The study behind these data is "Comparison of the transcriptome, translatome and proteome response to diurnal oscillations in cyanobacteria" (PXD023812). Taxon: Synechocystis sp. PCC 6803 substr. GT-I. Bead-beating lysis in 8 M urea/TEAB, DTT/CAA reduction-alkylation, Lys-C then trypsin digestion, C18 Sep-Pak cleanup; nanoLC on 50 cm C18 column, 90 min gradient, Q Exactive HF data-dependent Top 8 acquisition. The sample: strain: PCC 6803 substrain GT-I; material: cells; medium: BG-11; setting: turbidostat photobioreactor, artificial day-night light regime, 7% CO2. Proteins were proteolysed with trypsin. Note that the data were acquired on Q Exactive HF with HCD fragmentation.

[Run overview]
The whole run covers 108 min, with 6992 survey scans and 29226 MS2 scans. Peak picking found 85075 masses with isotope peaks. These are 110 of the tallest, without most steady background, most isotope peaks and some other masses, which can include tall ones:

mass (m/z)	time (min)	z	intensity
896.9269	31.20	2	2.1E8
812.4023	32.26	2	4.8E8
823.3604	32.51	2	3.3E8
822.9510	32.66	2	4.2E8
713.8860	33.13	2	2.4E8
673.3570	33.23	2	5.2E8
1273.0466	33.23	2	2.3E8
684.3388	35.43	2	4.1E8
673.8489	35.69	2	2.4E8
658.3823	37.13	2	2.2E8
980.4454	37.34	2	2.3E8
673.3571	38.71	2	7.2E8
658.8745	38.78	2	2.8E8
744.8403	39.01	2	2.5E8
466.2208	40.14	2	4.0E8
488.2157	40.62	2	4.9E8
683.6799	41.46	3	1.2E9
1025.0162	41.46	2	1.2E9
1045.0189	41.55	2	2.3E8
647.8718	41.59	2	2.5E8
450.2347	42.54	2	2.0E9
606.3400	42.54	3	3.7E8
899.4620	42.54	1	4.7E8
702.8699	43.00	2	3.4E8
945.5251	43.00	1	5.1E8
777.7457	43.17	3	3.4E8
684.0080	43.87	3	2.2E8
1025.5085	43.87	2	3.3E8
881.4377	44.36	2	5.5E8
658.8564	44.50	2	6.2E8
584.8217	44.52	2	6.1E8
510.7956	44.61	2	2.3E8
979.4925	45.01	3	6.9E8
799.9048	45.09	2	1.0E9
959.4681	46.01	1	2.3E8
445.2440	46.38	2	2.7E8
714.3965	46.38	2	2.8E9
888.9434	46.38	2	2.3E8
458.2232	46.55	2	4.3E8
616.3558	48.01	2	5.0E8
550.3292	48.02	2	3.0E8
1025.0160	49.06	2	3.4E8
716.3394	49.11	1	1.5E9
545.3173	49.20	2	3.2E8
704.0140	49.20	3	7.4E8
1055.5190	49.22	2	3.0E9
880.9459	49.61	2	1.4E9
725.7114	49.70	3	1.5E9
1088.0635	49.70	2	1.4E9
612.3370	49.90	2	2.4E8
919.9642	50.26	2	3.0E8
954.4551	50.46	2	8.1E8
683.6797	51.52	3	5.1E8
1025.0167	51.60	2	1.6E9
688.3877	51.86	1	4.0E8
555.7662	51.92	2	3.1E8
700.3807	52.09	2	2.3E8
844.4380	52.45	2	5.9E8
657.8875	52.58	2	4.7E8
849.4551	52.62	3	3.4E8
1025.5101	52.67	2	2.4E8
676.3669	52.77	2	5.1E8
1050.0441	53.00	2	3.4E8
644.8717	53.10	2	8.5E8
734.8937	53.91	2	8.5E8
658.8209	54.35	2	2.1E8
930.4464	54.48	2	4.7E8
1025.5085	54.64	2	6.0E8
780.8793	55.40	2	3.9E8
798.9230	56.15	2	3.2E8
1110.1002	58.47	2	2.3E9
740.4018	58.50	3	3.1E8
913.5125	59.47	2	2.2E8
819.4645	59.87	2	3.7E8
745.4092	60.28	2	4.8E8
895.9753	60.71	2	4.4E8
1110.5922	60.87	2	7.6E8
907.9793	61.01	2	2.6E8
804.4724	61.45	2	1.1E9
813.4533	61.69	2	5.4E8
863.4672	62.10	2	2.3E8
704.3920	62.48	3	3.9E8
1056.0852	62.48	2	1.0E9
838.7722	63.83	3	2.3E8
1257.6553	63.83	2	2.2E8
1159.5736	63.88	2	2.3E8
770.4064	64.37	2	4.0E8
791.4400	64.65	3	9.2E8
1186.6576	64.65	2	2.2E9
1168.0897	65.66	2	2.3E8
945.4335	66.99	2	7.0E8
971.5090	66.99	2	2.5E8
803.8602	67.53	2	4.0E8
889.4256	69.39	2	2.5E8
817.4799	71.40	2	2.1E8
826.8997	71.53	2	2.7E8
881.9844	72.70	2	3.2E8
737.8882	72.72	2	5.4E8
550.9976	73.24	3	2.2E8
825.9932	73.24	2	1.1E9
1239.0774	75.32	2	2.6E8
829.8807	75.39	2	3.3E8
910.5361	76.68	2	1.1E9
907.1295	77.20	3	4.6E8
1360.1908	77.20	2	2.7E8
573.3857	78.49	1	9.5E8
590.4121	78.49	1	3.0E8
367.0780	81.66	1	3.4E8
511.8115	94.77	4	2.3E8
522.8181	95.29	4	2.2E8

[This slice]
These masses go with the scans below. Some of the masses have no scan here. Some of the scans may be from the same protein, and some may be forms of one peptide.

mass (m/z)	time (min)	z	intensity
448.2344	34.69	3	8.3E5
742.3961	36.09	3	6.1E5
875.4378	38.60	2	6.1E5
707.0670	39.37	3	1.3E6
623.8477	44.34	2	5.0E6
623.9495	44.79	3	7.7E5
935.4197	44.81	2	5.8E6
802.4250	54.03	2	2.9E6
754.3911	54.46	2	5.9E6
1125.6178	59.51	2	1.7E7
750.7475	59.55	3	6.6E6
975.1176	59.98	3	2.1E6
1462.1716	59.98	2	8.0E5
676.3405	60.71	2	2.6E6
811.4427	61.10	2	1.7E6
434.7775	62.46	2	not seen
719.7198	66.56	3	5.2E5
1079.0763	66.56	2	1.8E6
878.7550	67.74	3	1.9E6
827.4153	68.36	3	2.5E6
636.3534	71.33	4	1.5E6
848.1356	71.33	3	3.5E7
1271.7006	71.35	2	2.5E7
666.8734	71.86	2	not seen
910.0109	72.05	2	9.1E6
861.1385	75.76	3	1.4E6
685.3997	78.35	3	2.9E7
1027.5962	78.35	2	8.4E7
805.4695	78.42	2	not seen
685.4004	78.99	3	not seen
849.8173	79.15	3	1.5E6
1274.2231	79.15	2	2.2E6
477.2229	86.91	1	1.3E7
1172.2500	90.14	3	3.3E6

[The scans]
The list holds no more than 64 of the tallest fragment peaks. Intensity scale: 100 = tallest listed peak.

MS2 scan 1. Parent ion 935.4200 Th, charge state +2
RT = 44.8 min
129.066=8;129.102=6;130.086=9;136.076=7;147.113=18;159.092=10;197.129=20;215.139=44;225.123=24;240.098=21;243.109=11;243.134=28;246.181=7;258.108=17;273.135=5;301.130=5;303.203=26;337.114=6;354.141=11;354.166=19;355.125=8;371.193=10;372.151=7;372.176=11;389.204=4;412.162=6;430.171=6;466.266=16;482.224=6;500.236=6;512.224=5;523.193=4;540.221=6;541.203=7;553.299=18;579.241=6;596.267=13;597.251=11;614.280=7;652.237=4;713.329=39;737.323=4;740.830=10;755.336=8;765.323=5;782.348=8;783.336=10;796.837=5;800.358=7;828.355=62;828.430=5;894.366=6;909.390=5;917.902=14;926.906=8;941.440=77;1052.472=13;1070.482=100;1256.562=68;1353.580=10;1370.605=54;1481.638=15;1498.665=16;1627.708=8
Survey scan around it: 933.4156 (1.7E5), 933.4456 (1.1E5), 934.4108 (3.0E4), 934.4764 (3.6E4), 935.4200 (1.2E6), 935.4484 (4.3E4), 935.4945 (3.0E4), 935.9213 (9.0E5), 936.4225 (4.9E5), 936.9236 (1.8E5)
Fragment ions: y1-18 at 129.10; y1-17 at 130.09; Imm-Y at 136.08; y1 at 147.11; Imm-W at 159.09; a2 at 215.14; b2-18 at 225.12; int EQ-18 at 240.10; int QN at 243.11; b2 at 243.13; y2 at 246.18; int EQ at 258.11; int NW-28 at 273.14; int NW at 301.13; y3 at 303.20; int EQN-18 at 354.14; b3-18 at 354.17; int LEQ at 371.19; int EQN at 372.15; b3 at 372.18; int NWE-18 at 412.16; int NWE at 430.17; y4 at 466.27; b4-18 at 482.22; b4 at 500.24; y5 at 553.30; b5-18 at 596.27; b5-17 at 597.25; b5 at 614.28; y6 at 713.33; y12-18^2 at 740.83; b6-18 at 782.35; b6-17 at 783.34; b6 at 800.36; y7 at 828.36; prec-17^2 at 926.91; y8 at 941.44; y9-18 at 1052.47; y9 at 1070.48; y10 at 1256.56; y11-17 at 1353.58; y11 at 1370.61; y12-17 at 1481.64; y12 at 1498.67; y13 at 1627.71
Leading candidate: ELEQNWELDC(+57.02)SYGVK
Reliability: 99%

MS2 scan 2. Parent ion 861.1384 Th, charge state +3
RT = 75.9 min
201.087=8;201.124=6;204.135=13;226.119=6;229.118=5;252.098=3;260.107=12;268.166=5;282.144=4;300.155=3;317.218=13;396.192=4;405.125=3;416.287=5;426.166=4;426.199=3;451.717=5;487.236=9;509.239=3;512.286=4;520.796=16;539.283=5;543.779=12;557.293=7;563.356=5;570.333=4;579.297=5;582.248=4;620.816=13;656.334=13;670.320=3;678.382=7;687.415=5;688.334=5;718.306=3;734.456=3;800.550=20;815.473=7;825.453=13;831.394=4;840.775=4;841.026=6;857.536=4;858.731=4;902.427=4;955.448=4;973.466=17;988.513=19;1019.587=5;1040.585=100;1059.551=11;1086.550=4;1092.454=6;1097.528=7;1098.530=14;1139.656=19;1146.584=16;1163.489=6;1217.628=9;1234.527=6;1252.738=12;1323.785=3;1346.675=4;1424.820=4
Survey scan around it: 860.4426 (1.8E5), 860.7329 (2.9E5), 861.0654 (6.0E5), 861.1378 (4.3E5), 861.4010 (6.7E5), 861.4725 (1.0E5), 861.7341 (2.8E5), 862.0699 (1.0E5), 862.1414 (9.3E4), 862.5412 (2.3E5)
Fragment ions: b2 at 260.11; y10-17^2 at 512.29; y10^2 at 520.80; y11^2 at 570.33; y7 at 687.42; b6 at 718.31; y8 at 815.47; b7 at 831.39; b8 at 902.43; b9-18 at 955.45; b9 at 973.47; y10 at 1040.59; b10 at 1086.55; y11 at 1139.66; y12 at 1252.74; y13 at 1323.79; y14 at 1424.82
Leading candidate: MQLEDTIAAIATAIVPQQGSIGVVR
Reliability: 99%

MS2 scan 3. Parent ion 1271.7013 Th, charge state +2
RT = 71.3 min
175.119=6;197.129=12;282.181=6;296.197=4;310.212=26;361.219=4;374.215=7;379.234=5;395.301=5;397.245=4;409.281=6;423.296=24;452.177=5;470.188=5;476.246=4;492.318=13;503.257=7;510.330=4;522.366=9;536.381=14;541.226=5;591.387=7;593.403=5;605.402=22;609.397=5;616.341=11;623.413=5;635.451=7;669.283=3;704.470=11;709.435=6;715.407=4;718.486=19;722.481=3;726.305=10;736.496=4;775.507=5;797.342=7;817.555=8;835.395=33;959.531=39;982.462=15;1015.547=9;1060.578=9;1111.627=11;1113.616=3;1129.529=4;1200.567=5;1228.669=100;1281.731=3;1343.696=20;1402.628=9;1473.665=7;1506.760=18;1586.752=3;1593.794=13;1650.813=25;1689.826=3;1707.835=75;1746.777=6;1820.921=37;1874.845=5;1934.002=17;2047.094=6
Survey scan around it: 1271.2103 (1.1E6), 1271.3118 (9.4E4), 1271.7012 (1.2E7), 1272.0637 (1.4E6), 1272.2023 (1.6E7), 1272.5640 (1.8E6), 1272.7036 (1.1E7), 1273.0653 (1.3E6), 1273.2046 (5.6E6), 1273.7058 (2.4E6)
Fragment ions: y1 at 175.12; int VP at 197.13; b3-18 at 282.18; int VPV at 296.20; int PVL at 310.21; y3 at 374.22; b4-18 at 379.23; b4 at 397.25; int VPVL at 409.28; int PVLL at 423.30; y4 at 503.26; int PVLLL at 536.38; b6-18 at 591.39; int PVLLLG at 593.40; b6 at 609.40; y5 at 616.34; b7-18 at 704.47; y6 at 715.41; b7 at 722.48; b8-18 at 817.56; y8 at 959.53; y9 at 1060.58; y10-18 at 1113.62; y11 at 1228.67; y12 at 1343.70; y13 at 1506.76; y14 at 1593.79; y15 at 1650.81; y16-18 at 1689.83; y16 at 1707.84; y17 at 1820.92; y18 at 1934.00; y19 at 2047.09
Leading candidate: VTVPVLLLGGSYDPATPFVLEQAR
Reliability: 99%

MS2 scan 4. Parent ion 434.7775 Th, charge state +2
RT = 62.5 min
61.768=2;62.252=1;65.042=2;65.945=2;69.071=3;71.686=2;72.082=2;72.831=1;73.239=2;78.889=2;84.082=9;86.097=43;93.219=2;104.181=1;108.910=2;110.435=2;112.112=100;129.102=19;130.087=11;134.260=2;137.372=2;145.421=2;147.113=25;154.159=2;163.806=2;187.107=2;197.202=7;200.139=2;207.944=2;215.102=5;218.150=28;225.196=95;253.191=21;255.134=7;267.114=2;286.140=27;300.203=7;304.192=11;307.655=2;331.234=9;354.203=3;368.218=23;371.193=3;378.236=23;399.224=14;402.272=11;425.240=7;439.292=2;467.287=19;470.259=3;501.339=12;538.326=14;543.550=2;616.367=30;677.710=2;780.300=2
Fragment ions: no ion series assigned
Leading candidate: no confident match

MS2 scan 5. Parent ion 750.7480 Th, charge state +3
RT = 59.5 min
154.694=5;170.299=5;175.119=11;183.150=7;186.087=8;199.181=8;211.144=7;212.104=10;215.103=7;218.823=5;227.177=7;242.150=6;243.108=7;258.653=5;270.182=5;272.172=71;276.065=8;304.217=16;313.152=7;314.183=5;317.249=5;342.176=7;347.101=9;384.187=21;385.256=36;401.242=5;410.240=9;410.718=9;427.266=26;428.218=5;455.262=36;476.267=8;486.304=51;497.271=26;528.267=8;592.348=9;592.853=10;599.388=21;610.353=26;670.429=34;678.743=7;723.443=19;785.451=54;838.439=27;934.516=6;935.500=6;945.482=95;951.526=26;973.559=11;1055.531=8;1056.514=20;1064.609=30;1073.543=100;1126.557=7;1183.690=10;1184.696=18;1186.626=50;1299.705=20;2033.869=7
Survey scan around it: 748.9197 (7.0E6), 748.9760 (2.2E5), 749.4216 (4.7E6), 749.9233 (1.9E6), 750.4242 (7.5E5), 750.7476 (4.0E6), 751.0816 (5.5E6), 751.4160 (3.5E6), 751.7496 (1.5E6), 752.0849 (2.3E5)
Fragment ions: y1 at 175.12; int LP-28 at 183.15; int GQ at 186.09; int LL-28 at 199.18; int LP at 211.14; int PN at 212.10; int LL at 227.18; int LQ at 242.15; int GQG at 243.11; y2 at 272.17; int C(+57.02)D at 276.07; int PNT at 313.15; int GQGV at 342.18; int C(+57.02)DA at 347.10; int PNTA at 384.19; y3 at 385.26; a5 at 427.27; b5 at 455.26; y4 at 486.30; int PNTAL at 497.27; y9-18^2 at 528.27; y5 at 599.39; int PNTALL at 610.35; y6 at 670.43; y7 at 785.45; b9 at 838.44; y8 at 945.48; b10 at 951.53; y9-18 at 1055.53; y9-17 at 1056.51; b11 at 1064.61; y9 at 1073.54; y10 at 1186.63; y11 at 1299.71
Leading candidate: IGQGVPNTALLLQC(+57.02)DALTLPR
Reliability: 99%

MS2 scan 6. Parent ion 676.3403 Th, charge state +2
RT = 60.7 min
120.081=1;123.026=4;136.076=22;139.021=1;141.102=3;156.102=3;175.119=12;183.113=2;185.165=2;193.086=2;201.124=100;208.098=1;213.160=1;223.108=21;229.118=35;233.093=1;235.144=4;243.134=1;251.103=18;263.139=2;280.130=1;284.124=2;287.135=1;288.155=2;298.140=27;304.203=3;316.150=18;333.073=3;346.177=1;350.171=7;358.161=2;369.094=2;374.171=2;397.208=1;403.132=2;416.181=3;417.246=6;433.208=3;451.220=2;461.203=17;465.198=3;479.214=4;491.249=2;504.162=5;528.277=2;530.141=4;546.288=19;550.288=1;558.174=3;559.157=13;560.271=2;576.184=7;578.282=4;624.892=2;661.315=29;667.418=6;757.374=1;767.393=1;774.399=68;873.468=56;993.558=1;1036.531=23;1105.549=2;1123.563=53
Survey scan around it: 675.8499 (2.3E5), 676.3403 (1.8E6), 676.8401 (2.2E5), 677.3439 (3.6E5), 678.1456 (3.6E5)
Fragment ions: Imm-Y at 136.08; y1 at 175.12; int VI-28 at 185.17; a2 at 201.12; int VI at 213.16; int SY-28 at 223.11; b2 at 229.12; int SY-18 at 233.09; int YV-28 at 235.14; int EL at 243.13; int SY at 251.10; int YV at 263.14; y2-17 at 287.14; a3 at 288.16; b3-18 at 298.14; b3 at 316.15; int SYV at 350.17; int IDE at 358.16; y3 at 417.25; a4 at 451.22; b4-18 at 461.20; b4 at 479.21; int YVID at 491.25; y4-18 at 528.28; y4 at 546.29; a5 at 550.29; b5-18 at 560.27; b5 at 578.28; y5 at 661.32; y6-17 at 757.37; y6 at 774.40; y7 at 873.47; y8 at 1036.53; y9-18 at 1105.55; y9 at 1123.56
Leading candidate: DISYVIDELER
Reliability: 99%

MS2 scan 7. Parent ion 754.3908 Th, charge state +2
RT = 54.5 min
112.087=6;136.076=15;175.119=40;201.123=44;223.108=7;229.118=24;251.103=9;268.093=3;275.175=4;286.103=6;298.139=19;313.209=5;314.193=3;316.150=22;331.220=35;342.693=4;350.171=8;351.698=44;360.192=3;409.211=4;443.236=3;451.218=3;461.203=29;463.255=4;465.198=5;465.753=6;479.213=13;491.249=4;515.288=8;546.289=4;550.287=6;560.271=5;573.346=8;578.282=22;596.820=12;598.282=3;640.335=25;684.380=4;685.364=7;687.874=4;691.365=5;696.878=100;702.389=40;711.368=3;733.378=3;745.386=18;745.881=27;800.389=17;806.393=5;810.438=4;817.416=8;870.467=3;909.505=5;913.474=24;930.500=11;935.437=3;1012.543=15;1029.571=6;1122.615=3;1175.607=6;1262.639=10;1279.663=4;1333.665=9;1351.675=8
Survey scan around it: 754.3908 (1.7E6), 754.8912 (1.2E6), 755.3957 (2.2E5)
Against scan 6, this peptide measures about 156.10 Da heavier. Shared peaks include scan 6's b2, b3, b4, b5 and y1. Shifted by that mass: that scan's y3 to 573.35 (y4 here), y4 to 702.39 (y5 here), y5 to 817.42 (y6 here), y6 to 930.50 (y7 here), y7 to 1029.57 (y8 here).
Fragment ions: Imm-R-17 at 112.09; Imm-Y at 136.08; y1 at 175.12; a2 at 201.12; int SY-28 at 223.11; b2 at 229.12; int SY at 251.10; b3-18 at 298.14; y2-18 at 313.21; y2-17 at 314.19; b3 at 316.15; y2 at 331.22; int SYV at 350.17; y6^2 at 409.21; y3-17 at 443.24; a4 at 451.22; b4-18 at 461.20; int ISYV at 463.26; y7^2 at 465.75; b4 at 479.21; int YVID at 491.25; y8^2 at 515.29; a5 at 550.29; b5-18 at 560.27; y4 at 573.35; b5 at 578.28; y9^2 at 596.82; y10^2 at 640.34; y5-18 at 684.38; y5-17 at 685.36; y11-18^2 at 687.87; b6 at 691.37; y11^2 at 696.88; y5 at 702.39; prec-18^2 at 745.39; prec-17^2 at 745.88; y6-17 at 800.39; b7 at 806.39; y6 at 817.42; y7-17 at 913.47; y7 at 930.50; b8 at 935.44; y8-17 at 1012.54; y8 at 1029.57; y9-17 at 1175.61; y10-17 at 1262.64; y10 at 1279.66; b11 at 1333.67
Leading candidate: DISYVIDELERR
Reliability: 99%

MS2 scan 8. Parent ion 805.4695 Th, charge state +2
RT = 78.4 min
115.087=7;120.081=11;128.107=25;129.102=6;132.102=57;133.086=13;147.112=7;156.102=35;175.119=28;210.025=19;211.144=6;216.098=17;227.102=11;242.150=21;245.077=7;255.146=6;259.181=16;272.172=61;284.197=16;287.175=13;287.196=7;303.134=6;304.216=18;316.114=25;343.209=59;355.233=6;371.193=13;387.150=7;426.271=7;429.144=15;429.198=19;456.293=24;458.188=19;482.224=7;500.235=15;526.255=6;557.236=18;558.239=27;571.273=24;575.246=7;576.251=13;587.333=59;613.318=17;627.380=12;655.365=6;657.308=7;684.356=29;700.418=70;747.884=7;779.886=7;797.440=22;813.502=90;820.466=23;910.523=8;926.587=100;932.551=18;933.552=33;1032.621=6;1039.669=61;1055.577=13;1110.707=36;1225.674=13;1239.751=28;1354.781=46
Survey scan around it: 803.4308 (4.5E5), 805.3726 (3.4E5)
Fragment ions: a2 at 115.09; y1 at 175.12; int DE at 245.08; y2-17 at 255.15; y2 at 272.17; int DEA at 316.11; y3 at 343.21; b4 at 371.19; int AIDE at 429.20; y4 at 456.29; b5-18 at 482.22; b5 at 500.24; b6 at 571.27; y5 at 587.33; b7 at 684.36; y6 at 700.42; b8 at 797.44; y7 at 813.50; b9 at 910.52; y8 at 926.59; y9 at 1039.67; y10 at 1110.71; y11 at 1239.75; y12 at 1354.78
Leading candidate: AAIDEALLLLMLAPR
Reliability: 99%

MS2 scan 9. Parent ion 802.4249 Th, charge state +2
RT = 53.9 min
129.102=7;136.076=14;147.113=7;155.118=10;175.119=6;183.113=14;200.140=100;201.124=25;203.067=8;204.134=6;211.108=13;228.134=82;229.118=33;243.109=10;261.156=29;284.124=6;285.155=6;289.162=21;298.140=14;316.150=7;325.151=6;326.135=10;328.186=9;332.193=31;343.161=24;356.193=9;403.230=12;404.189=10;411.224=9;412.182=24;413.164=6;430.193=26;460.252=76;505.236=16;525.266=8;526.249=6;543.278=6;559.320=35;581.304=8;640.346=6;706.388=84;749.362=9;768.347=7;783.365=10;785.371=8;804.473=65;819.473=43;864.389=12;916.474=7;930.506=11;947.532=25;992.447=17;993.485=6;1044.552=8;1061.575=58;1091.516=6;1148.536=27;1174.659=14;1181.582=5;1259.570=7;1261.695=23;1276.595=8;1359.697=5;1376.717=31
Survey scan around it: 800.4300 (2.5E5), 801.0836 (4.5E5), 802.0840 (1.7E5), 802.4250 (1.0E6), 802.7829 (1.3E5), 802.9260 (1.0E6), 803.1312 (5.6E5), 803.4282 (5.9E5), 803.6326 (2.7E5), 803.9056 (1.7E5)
Fragment ions: y1-18 at 129.10; y1 at 147.11; int SL-18 at 183.11; a2 at 200.14; int SL at 201.12; int DS at 203.07; y2 at 204.13; b2-17 at 211.11; b2 at 228.13; int LD at 229.12; int NQ at 243.11; y3 at 261.16; int LDS-18 at 298.14; int LDS at 316.15; b3-18 at 325.15; b3-17 at 326.14; y4 at 332.19; b3 at 343.16; int LNQ at 356.19; y5 at 403.23; b4-18 at 412.18; b4-17 at 413.16; b4 at 430.19; y6 at 460.25; b5-18 at 525.27; b5-17 at 526.25; b5 at 543.28; y7 at 559.32; y8 at 706.39; b7-17 at 768.35; y9 at 819.47; y10-17 at 930.51; y10 at 947.53; y11-17 at 1044.55; y11 at 1061.58; y12 at 1174.66; y13 at 1261.70; y14-17 at 1359.70; y14 at 1376.72
Leading candidate: NLDSLNQIFVGAAGGK
Reliability: 99%

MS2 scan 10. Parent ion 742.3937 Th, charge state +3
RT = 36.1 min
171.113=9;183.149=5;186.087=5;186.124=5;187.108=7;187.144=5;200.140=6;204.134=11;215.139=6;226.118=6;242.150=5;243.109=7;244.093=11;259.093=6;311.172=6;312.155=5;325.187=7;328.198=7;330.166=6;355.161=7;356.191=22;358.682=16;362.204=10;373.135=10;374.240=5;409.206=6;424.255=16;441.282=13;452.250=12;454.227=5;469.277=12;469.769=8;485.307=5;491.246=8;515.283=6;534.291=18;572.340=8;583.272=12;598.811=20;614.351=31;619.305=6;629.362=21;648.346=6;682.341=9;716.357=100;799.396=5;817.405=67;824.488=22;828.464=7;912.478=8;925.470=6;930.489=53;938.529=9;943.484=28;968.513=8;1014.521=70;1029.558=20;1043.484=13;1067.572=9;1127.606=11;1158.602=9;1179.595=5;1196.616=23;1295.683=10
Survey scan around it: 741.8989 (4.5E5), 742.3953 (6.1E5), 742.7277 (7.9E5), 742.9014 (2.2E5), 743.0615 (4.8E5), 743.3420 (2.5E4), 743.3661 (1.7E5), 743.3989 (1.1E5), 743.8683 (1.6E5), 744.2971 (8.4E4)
Fragment ions: int GK at 186.12; b2 at 187.11; int LT-28 at 187.14; int LT at 215.14; b3-18 at 226.12; int NE at 244.09; int EE at 259.09; int PIN at 325.19; int PQE at 355.16; y6^2 at 358.68; y3 at 362.20; int NEE at 373.14; y7^2 at 409.21; int EPIN at 454.23; b9^2 at 469.77; b5 at 485.31; y4 at 491.25; y9^2 at 515.28; b10^2 at 534.29; int PINEE at 583.27; b11^2 at 598.81; b6 at 614.35; y5 at 619.31; b12^2 at 648.35; int PINEEV at 682.34; y6 at 716.36; y7-18 at 799.40; y7 at 817.41; b8 at 824.49; y8-18 at 912.48; y8 at 930.49; b9 at 938.53; y9 at 1029.56; b10 at 1067.57; y10 at 1158.60; b11-17 at 1179.60; b11 at 1196.62; b12 at 1295.68
Leading candidate: VSGKLEPINEEVLTPQESQK
Reliability: 99%

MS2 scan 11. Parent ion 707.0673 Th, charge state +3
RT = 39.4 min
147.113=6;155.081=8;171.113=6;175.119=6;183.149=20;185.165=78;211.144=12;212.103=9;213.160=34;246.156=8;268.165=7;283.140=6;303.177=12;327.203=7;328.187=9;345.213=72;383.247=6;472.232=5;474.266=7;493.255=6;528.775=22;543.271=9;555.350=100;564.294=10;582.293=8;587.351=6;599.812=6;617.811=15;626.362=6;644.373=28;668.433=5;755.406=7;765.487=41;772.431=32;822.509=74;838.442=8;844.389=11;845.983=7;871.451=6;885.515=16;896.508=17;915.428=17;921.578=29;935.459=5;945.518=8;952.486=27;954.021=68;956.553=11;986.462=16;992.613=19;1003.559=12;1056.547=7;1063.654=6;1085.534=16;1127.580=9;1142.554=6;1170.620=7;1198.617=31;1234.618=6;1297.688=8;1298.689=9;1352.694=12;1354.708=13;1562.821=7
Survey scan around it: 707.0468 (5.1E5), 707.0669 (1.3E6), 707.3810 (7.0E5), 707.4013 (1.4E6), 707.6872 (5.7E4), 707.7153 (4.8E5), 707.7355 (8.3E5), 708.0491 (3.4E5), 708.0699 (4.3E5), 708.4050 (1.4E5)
Fragment ions: y1 at 147.11; int GP at 155.08; int AV at 171.11; int PI-28 at 183.15; a2 at 185.17; int PI at 211.14; b2 at 213.16; int GPI at 268.17; y3-18 at 327.20; b3 at 328.19; y3 at 345.21; y7^2 at 383.25; b9^2 at 493.26; b10^2 at 528.78; y5 at 555.35; b11^2 at 564.29; b12^2 at 599.81; y6 at 668.43; y7 at 765.49; y8 at 822.51; y17^2 at 845.98; y18^2 at 896.51; y9 at 921.58; y19^2 at 954.02; y10 at 992.61; y20^2 at 1003.56; b10 at 1056.55; y11 at 1063.65; b11 at 1127.58; a12 at 1170.62; b12 at 1198.62; b13 at 1297.69; b13 isotope at 1298.69; b14 at 1354.71
Leading candidate: IVDTANRTNAAAVGPIPLPTK
Reliability: 99%
Likely also present: VLQREPDNPNALQGLVEAR/3 at m/z 707.05, with y1 at 175.12; y2 at 246.16; y4 at 474.27; y5 at 587.35; b5 at 626.36; y6 at 644.37; y7 at 772.43; b7 at 838.44; y8 at 885.52; b8 at 952.49; y9 at 956.55; b11 at 1234.62

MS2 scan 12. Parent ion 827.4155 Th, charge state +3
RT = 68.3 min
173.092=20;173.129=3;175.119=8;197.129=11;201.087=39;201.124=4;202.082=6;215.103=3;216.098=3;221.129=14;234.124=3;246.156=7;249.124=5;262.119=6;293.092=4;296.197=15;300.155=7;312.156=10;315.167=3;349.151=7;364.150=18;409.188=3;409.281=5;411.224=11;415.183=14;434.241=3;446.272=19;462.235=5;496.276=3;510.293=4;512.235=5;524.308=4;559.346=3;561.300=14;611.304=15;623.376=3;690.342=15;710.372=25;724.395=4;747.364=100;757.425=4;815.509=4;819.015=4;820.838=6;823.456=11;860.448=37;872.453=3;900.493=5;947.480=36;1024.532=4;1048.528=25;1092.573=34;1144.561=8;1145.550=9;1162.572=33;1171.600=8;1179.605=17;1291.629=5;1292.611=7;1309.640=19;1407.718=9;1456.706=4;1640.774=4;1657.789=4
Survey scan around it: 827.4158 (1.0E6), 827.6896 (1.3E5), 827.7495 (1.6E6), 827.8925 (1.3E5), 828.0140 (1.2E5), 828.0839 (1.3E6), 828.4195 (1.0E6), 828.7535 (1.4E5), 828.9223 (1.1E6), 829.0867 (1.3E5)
Fragment ions: a2 at 173.09; int LS-28 at 173.13; y1 at 175.12; int PV at 197.13; b2 at 201.09; int LS at 201.12; int SN at 202.08; int VD at 215.10; int NT at 216.10; int NF-28 at 234.12; y2 at 246.16; int NF at 262.12; int PVV at 296.20; b3 at 300.16; int VDP at 312.16; int LSN at 315.17; int SNF at 349.15; int NFF at 409.19; int PVVL at 409.28; int VDPV at 411.22; b4 at 415.18; y4 at 446.27; int LSNF at 462.24; b5 at 512.24; y5 at 561.30; b6 at 611.30; y6 at 690.34; b7 at 710.37; y7 at 747.36; b8 at 823.46; y8 at 860.45; y9 at 947.48; b10 at 1024.53; y10 at 1048.53; y11-18 at 1144.56; y11-17 at 1145.55; y11 at 1162.57; b11 at 1171.60; y12-18 at 1291.63; y12-17 at 1292.61; y12 at 1309.64; y13 at 1456.71; y15 at 1657.79
Leading candidate: AEVDPVVLSNFFNTSLGEDSLAR
Reliability: 99%

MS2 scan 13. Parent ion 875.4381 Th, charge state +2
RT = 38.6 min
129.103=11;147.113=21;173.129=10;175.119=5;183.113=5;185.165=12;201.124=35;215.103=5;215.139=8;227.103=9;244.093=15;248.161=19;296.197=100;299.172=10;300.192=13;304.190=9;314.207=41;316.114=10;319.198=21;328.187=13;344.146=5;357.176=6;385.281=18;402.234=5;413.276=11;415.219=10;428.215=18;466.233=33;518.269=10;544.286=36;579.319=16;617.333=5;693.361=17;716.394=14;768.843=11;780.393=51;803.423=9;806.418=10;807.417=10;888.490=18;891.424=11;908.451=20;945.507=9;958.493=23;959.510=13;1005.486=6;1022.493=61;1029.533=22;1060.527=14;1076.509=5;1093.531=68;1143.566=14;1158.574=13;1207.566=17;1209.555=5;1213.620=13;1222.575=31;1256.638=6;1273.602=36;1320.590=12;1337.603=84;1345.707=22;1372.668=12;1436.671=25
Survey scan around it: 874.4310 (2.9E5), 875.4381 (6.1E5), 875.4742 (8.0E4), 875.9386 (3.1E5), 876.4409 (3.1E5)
Fragment ions: y1-18 at 129.10; y1 at 147.11; a2 at 173.13; b2-18 at 183.11; b2 at 201.12; int VD at 215.10; y2 at 248.16; b3-18 at 296.20; int SLV at 300.19; b3 at 314.21; int DEA at 316.11; y3 at 319.20; int LVD at 328.19; int VDE at 344.15; a4 at 385.28; y4-64 at 402.23; b4 at 413.28; int SLVD at 415.22; y4 at 466.23; y5 at 579.32; y6 at 693.36; y7-64 at 716.39; y7 at 780.39; y8-17 at 891.42; y8 at 908.45; y9-64 at 958.49; y9 at 1022.49; y10-64 at 1029.53; y10-17 at 1076.51; y10 at 1093.53; y11-64 at 1158.57; y11 at 1222.58; y12-64 at 1273.60; y12 at 1337.60; y13-64 at 1372.67; y13 at 1436.67
Leading candidate: LSLVDEANQSNLM(+15.99)ATK
Reliability: 99%

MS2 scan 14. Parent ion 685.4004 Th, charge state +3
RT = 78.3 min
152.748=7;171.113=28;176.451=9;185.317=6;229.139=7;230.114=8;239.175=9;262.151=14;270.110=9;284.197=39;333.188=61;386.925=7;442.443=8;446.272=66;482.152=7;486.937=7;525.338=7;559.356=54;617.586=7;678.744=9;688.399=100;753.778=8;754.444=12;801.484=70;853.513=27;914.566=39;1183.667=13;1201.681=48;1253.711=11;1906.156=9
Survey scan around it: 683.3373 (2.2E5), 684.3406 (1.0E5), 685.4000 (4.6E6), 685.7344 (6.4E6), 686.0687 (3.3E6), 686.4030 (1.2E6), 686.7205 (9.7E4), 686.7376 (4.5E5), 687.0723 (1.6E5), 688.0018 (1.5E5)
Fragment ions: b2 at 171.11; int GAT at 230.11; y2 at 262.15; b3 at 284.20; y3 at 333.19; y4 at 446.27; b6 at 525.34; y5 at 559.36; y6 at 688.40; b9 at 754.44; y7 at 801.48; b10 at 853.51; y8 at 914.57; y11-18 at 1183.67; y11 at 1201.68; b14 at 1253.71
Leading candidate: VAILGATGAVGTELLELLASR
Reliability: 99%

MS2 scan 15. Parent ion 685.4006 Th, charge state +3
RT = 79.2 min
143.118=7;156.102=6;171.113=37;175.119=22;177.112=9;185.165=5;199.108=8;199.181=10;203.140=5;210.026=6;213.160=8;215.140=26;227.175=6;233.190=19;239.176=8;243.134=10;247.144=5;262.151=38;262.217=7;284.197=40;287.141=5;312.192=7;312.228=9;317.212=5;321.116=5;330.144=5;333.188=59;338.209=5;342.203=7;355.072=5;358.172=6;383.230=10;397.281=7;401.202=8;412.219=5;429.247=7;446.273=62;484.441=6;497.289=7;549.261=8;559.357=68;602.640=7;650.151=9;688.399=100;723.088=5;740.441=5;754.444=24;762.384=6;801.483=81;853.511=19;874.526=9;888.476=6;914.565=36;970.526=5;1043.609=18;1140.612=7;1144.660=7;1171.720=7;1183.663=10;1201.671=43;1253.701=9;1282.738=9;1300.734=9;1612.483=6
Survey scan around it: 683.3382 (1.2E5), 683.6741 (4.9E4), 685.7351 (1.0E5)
Same precursor as scan 14. Shared peaks include scan 14's y2, y3, y4, y5, y6, y7, y8 and y11.
Fragment ions: a2 at 143.12; b2 at 171.11; y1 at 175.12; int IL-28 at 199.18; int EL-28 at 215.14; int IL at 227.18; int EL at 243.13; y2 at 262.15; b3 at 284.20; y3 at 333.19; b4 at 397.28; int GTEL at 401.20; y4-17 at 429.25; y4 at 446.27; y5 at 559.36; y6 at 688.40; b9 at 754.44; y7 at 801.48; b10 at 853.51; y8 at 914.57; y9 at 1043.61; y10 at 1144.66; y11-18 at 1183.66; y11 at 1201.67; b14 at 1253.70; y12-18 at 1282.74
Leading candidate: VAILGATGAVGTELLELLASR
Reliability: 99%

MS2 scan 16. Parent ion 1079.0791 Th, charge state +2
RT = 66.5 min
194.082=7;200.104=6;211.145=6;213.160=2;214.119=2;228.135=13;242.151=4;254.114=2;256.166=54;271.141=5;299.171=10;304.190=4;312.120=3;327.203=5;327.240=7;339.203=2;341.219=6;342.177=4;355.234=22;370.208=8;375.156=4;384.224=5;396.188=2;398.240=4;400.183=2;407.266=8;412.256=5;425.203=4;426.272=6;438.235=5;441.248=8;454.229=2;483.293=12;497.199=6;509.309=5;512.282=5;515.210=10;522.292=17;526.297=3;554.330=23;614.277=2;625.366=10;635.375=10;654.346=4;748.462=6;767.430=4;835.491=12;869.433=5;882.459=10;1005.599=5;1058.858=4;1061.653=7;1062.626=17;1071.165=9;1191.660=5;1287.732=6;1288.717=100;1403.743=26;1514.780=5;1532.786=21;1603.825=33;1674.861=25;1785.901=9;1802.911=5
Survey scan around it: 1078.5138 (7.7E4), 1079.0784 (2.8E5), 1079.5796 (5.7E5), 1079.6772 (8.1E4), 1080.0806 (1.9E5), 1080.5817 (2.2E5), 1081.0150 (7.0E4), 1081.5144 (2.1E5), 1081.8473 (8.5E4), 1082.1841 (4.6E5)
Fragment ions: int QA at 200.10; int IV at 213.16; int VQ at 228.14; b3 at 256.17; int QAA at 271.14; int VQA at 299.17; a4 at 327.24; int IVQ at 341.22; b4 at 355.23; int VQAA at 370.21; int QAAE at 400.18; y3 at 407.27; int AIVQ at 412.26; int PEGGL at 454.23; b5 at 483.29; y4 at 522.29; b6 at 554.33; b7 at 625.37; y5 at 635.38; y6 at 748.46; y7 at 835.49; b9 at 869.43; y9 at 1005.60; y10 at 1062.63; y11 at 1191.66; y12 at 1288.72; y13 at 1403.74; y14-18 at 1514.78; y14 at 1532.79; y15 at 1603.83; y16 at 1674.86; y17-17 at 1785.90; y17 at 1802.91
Leading candidate: AAIVQAAEDPEGGLSLIN(+0.98)FIK
Reliability: 99%

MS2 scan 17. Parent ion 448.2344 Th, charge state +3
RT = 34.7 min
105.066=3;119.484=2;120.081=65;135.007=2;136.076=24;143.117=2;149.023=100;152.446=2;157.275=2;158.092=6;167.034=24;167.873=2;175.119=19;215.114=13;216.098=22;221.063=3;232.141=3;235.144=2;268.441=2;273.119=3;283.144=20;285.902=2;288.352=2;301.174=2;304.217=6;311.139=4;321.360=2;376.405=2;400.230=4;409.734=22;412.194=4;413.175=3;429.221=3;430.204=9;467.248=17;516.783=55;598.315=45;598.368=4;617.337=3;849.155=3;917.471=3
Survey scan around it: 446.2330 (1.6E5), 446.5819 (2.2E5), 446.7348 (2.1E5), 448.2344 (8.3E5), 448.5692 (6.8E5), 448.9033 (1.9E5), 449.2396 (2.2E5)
Fragment ions: Imm-F at 120.08; Imm-Y at 136.08; y1-17 at 158.09; y1 at 175.12; a2 at 283.14; b2 at 311.14; y3 at 400.23; y6^2 at 409.73; y7^2 at 467.25; y8^2 at 516.78; y9^2 at 598.32
Leading candidate: FYVDVYRPQR
Reliability: 99%

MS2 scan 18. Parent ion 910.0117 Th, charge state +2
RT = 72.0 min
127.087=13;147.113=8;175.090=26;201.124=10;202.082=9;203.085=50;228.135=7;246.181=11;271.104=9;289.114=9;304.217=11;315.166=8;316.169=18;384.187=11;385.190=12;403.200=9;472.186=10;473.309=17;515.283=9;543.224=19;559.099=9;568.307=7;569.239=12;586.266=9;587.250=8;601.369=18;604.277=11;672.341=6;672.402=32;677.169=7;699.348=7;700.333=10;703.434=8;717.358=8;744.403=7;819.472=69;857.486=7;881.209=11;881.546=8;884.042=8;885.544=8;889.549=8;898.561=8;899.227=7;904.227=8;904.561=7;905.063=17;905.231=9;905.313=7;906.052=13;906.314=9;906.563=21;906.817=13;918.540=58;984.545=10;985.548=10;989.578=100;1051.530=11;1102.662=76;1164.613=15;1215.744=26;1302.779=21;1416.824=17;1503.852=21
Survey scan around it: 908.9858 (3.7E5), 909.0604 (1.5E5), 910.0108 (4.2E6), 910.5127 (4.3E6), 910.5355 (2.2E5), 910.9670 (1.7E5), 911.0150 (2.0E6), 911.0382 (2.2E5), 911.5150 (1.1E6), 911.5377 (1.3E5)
Fragment ions: y1 at 147.11; a2 at 175.09; int LS at 201.12; int SN at 202.08; b2 at 203.09; int NL at 228.14; y2 at 246.18; int SNS-18 at 271.10; int SNS at 289.11; int LSN at 315.17; b3 at 316.17; b4-18 at 385.19; b4 at 403.20; y4 at 473.31; b6-18 at 586.27; b6-17 at 587.25; y5 at 601.37; b6 at 604.28; y6 at 672.40; b7-18 at 699.35; b7-17 at 700.33; b7 at 717.36; y7 at 819.47; y8 at 918.54; y9 at 989.58; y10 at 1102.66; y11 at 1215.74; y12 at 1302.78; y13 at 1416.82; y14 at 1503.85
Leading candidate: AMLSNSLLAVFAQNLVK
Reliability: 99%

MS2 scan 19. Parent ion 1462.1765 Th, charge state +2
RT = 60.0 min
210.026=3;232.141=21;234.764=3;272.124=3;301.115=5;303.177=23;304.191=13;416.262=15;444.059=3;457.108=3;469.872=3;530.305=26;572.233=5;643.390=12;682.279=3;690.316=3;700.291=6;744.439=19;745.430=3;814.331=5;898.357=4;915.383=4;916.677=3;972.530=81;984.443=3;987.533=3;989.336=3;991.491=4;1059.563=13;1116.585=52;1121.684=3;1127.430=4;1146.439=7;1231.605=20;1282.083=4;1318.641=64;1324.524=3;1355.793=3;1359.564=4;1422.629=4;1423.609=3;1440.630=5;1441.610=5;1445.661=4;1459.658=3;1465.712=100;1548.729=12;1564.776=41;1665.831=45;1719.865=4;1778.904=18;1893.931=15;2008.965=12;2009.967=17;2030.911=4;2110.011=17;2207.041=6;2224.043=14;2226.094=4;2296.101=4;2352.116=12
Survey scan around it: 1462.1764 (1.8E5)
Fragment ions: y2 at 232.14; b3 at 272.12; int DGQ at 301.12; y3 at 303.18; y4 at 416.26; y5 at 530.31; b6 at 572.23; y6 at 643.39; b8-18 at 682.28; b8 at 700.29; y7 at 744.44; b9 at 814.33; b10-17 at 898.36; b10 at 915.38; y9 at 972.53; y10 at 1059.56; y11 at 1116.59; b12-18 at 1127.43; y12 at 1231.61; y13 at 1318.64; b14 at 1359.56; b15-18 at 1440.63; b15-17 at 1441.61; y14 at 1465.71; y15 at 1564.78; y16 at 1665.83; y17 at 1778.90; y18 at 1893.93; y19 at 2008.97; y19 isotope at 2009.97; y20 at 2110.01; y21-17 at 2207.04; y21 at 2224.04; y23 at 2352.12
Leading candidate: GVDGQDGANTDDLTVFSDGSPMTLNLAGR
Reliability: 99%

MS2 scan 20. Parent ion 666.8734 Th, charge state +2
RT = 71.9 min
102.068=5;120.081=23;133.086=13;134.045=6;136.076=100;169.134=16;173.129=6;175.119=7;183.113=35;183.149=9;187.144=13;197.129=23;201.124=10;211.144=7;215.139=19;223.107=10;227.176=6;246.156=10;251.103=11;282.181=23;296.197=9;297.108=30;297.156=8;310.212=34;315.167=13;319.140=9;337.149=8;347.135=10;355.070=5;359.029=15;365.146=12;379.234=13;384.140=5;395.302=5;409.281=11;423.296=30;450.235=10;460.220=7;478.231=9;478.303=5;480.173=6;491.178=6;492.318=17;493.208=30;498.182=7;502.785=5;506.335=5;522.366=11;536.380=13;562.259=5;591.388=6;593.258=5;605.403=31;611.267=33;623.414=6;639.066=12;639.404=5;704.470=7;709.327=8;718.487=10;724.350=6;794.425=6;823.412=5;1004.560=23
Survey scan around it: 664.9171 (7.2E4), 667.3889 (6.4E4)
Against scan 3, this peptide measures about 1209.66 Da lighter. Shifted by that mass: that scan's y12 to 134.05 (y1 here), y13 to 297.11 (y2 here), y14 to 384.14 (y3 here), y16 to 498.18 (y5 here), y17 to 611.27 (y6 here).
Fragment ions: y1 at 134.05; Imm-Y at 136.08; a2 at 173.13; b2-18 at 183.11; b2 at 201.12; b3-18 at 282.18; int VPV at 296.20; y2 at 297.11; int PVL at 310.21; int LGGS at 315.17; int GGSY at 365.15; b4-18 at 379.23; y3 at 384.14; int VPVL at 409.28; int PVLL at 423.30; b5-18 at 478.30; y5-18 at 480.17; y5 at 498.18; int PVLLL at 536.38; b6-18 at 591.39; y6-18 at 593.26; y6 at 611.27; b7-18 at 704.47; y7 at 724.35
Leading candidate: VTVPVLLLGGSYD
Reliability: 99%

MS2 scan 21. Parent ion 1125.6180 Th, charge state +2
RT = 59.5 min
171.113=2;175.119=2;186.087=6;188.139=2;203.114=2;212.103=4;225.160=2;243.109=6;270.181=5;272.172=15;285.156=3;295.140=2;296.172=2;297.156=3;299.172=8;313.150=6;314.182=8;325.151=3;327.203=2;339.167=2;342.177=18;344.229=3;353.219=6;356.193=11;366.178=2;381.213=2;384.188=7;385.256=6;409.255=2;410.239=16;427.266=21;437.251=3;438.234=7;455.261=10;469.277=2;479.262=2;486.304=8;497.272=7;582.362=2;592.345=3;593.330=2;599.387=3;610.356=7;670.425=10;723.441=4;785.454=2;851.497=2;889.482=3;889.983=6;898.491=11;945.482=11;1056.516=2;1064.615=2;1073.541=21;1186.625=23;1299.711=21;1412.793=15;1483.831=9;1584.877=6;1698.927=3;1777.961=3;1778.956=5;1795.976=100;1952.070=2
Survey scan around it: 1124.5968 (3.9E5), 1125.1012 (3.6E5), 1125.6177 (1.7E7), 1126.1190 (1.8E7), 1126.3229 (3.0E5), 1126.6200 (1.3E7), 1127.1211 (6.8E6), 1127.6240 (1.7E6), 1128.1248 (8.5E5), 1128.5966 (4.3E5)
Same neutral mass as scan 5, in a different charge state and at about the same time. Shared peaks include that scan's y4, y5, y6, y7, y8, y9, y10 and y11.
Fragment ions: b2 at 171.11; y1 at 175.12; int GQ at 186.09; int PN at 212.10; int GQG at 243.11; y2 at 272.17; int QGV at 285.16; int PNT-18 at 295.14; b3 at 299.17; int PNT at 313.15; b4-17 at 339.17; int GQGV at 342.18; b4 at 356.19; int PNTA at 384.19; y3 at 385.26; a5 at 427.27; b5-18 at 437.25; b5-17 at 438.23; b5 at 455.26; y4-17 at 469.28; y4 at 486.30; int PNTAL at 497.27; y5-17 at 582.36; y5 at 599.39; int PNTALL at 610.36; y6 at 670.43; y7 at 785.45; y16-18^2 at 889.48; y16-17^2 at 889.98; y16^2 at 898.49; y8 at 945.48; y9-17 at 1056.52; b11 at 1064.62; y9 at 1073.54; y10 at 1186.63; y11 at 1299.71; y12 at 1412.79; y13 at 1483.83; y14 at 1584.88; y15 at 1698.93; y16-18 at 1777.96; y16-17 at 1778.96; y16 at 1795.98; y18 at 1952.07
Leading candidate: IGQGVPNTALLLQC(+57.02)DALTLPR
Reliability: 99%

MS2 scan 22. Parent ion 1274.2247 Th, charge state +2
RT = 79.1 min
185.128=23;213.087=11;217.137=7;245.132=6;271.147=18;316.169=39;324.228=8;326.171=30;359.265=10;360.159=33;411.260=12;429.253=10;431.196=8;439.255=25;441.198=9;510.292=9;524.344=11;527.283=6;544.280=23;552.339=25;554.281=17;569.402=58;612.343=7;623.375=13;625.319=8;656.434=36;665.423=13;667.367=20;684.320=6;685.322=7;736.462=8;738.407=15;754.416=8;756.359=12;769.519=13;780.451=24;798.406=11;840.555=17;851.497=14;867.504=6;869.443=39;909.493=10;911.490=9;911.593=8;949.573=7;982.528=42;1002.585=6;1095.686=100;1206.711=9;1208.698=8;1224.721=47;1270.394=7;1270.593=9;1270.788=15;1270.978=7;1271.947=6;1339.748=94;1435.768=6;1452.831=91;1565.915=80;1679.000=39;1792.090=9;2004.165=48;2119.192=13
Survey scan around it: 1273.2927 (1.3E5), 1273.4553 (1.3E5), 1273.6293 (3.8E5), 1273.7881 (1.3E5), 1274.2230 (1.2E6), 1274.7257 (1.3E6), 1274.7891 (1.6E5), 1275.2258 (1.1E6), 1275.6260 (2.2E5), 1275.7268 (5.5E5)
Fragment ions: b2 at 185.13; int DP at 213.09; int LM-28 at 217.14; int LM at 245.13; b3 at 316.17; int PIL at 324.23; int LDP at 326.17; y3 at 359.27; int MLD at 360.16; int LSPI at 411.26; b4 at 429.25; int PDLL at 439.26; int LDPD at 441.20; int PSAALS at 527.28; b5 at 544.28; int PDLLL at 552.34; y5 at 569.40; y6 at 656.43; int PDLLLL at 665.42; b7 at 756.36; y7 at 769.52; y8 at 840.56; b8 at 869.44; y9 at 911.59; b9 at 982.53; y19^2 at 1002.59; y11 at 1095.69; y12-18 at 1206.71; b11 at 1208.70; y12 at 1224.72; y13 at 1339.75; y14 at 1452.83; y15 at 1565.92; y16 at 1679.00; y17 at 1792.09; y19 at 2004.17; y20 at 2119.19
Leading candidate: ALMLDPDLLLLDEPSAALSPILVK
Reliability: 99%

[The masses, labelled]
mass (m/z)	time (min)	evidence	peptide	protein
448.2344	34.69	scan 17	FYVDVYRPQR	Slr1506 protein (P73946)
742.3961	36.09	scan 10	VSGKLEPINEEVLTPQESQK	pilT
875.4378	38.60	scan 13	LSLVDEANQSNLM(+15.99)ATK	Slr1940 protein (P74500)
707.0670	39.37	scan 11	IVDTANRTNAAAVGPIPLPTK	rpsJ
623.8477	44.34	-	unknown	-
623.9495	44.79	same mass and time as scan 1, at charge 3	ELEQNWELDC(+57.02)SYGVK	pilT
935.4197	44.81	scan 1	ELEQNWELDC(+57.02)SYGVK	pilT
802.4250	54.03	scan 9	NLDSLNQIFVGAAGGK	Slr1940 protein (P74500)
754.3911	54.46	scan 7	DISYVIDELERR	Slr1506 protein (P73946)
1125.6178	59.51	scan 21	IGQGVPNTALLLQC(+57.02)DALTLPR	Slr1506 protein (P73946)
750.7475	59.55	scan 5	IGQGVPNTALLLQC(+57.02)DALTLPR	Slr1506 protein (P73946)
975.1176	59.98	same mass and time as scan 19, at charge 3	GVDGQDGANTDDLTVFSDGSPMTLNLAGR	Slr1940 protein (P74500)
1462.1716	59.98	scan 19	GVDGQDGANTDDLTVFSDGSPMTLNLAGR	Slr1940 protein (P74500)
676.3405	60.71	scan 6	DISYVIDELER	Slr1506 protein (P73946)
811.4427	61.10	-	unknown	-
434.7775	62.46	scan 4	unknown	-
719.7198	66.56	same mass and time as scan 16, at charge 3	AAIVQAAEDPEGGLSLIN(+0.98)FIK	Slr1506 protein (P73946)
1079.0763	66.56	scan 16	AAIVQAAEDPEGGLSLIN(+0.98)FIK	Slr1506 protein (P73946)
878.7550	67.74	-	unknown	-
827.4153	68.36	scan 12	AEVDPVVLSNFFNTSLGEDSLAR	Slr1506 protein (P73946)
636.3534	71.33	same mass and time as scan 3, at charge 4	VTVPVLLLGGSYDPATPFVLEQAR	Slr1506 protein (P73946)
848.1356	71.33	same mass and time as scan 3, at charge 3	VTVPVLLLGGSYDPATPFVLEQAR	Slr1506 protein (P73946)
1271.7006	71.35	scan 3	VTVPVLLLGGSYDPATPFVLEQAR	Slr1506 protein (P73946)
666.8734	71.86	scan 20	VTVPVLLLGGSYD	Slr1506 protein (P73946)
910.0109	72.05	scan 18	AMLSNSLLAVFAQNLVK	pilT
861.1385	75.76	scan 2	MQLEDTIAAIATAIVPQQGSIGVVR	mnmE
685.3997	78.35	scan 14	VAILGATGAVGTELLELLASR	asd
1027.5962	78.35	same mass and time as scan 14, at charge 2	VAILGATGAVGTELLELLASR	asd
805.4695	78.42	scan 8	AAIDEALLLLMLAPR	mnmE
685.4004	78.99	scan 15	VAILGATGAVGTELLELLASR	asd
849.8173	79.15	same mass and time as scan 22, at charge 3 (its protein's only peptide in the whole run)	ALMLDPDLLLLDEPSAALSPILVK	livF (rests on one peptide)
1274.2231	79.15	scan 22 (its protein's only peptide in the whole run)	ALMLDPDLLLLDEPSAALSPILVK	livF (rests on one peptide)
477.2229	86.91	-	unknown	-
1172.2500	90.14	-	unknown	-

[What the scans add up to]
- Scans 1, 10 and 18: 3 peptides of Twitching motility protein (pilT, P74463). These scans cover residues 34-53, 66-80 and 258-274 of its 369 residues.
- Scans 2 and 8: 2 peptides of tRNA modification GTPase MnmE (mnmE, P73839). These scans cover residues 1-25 and 64-78 of its 456 residues.
- Scans 3, 5, 6, 7, 12, 16, 17, 20 and 21: 8 peptides of Slr1506 protein (slr1506, P73946). These scans cover residues 134-156, 175-195, 276-285, 357-368, 413-433 and 465-488 of its 622 residues.
- Scans 9, 13 and 19: 3 peptides of Slr1940 protein (slr1940, P74500). These scans cover residues 67-95, 151-166 and 378-393 of its 482 residues.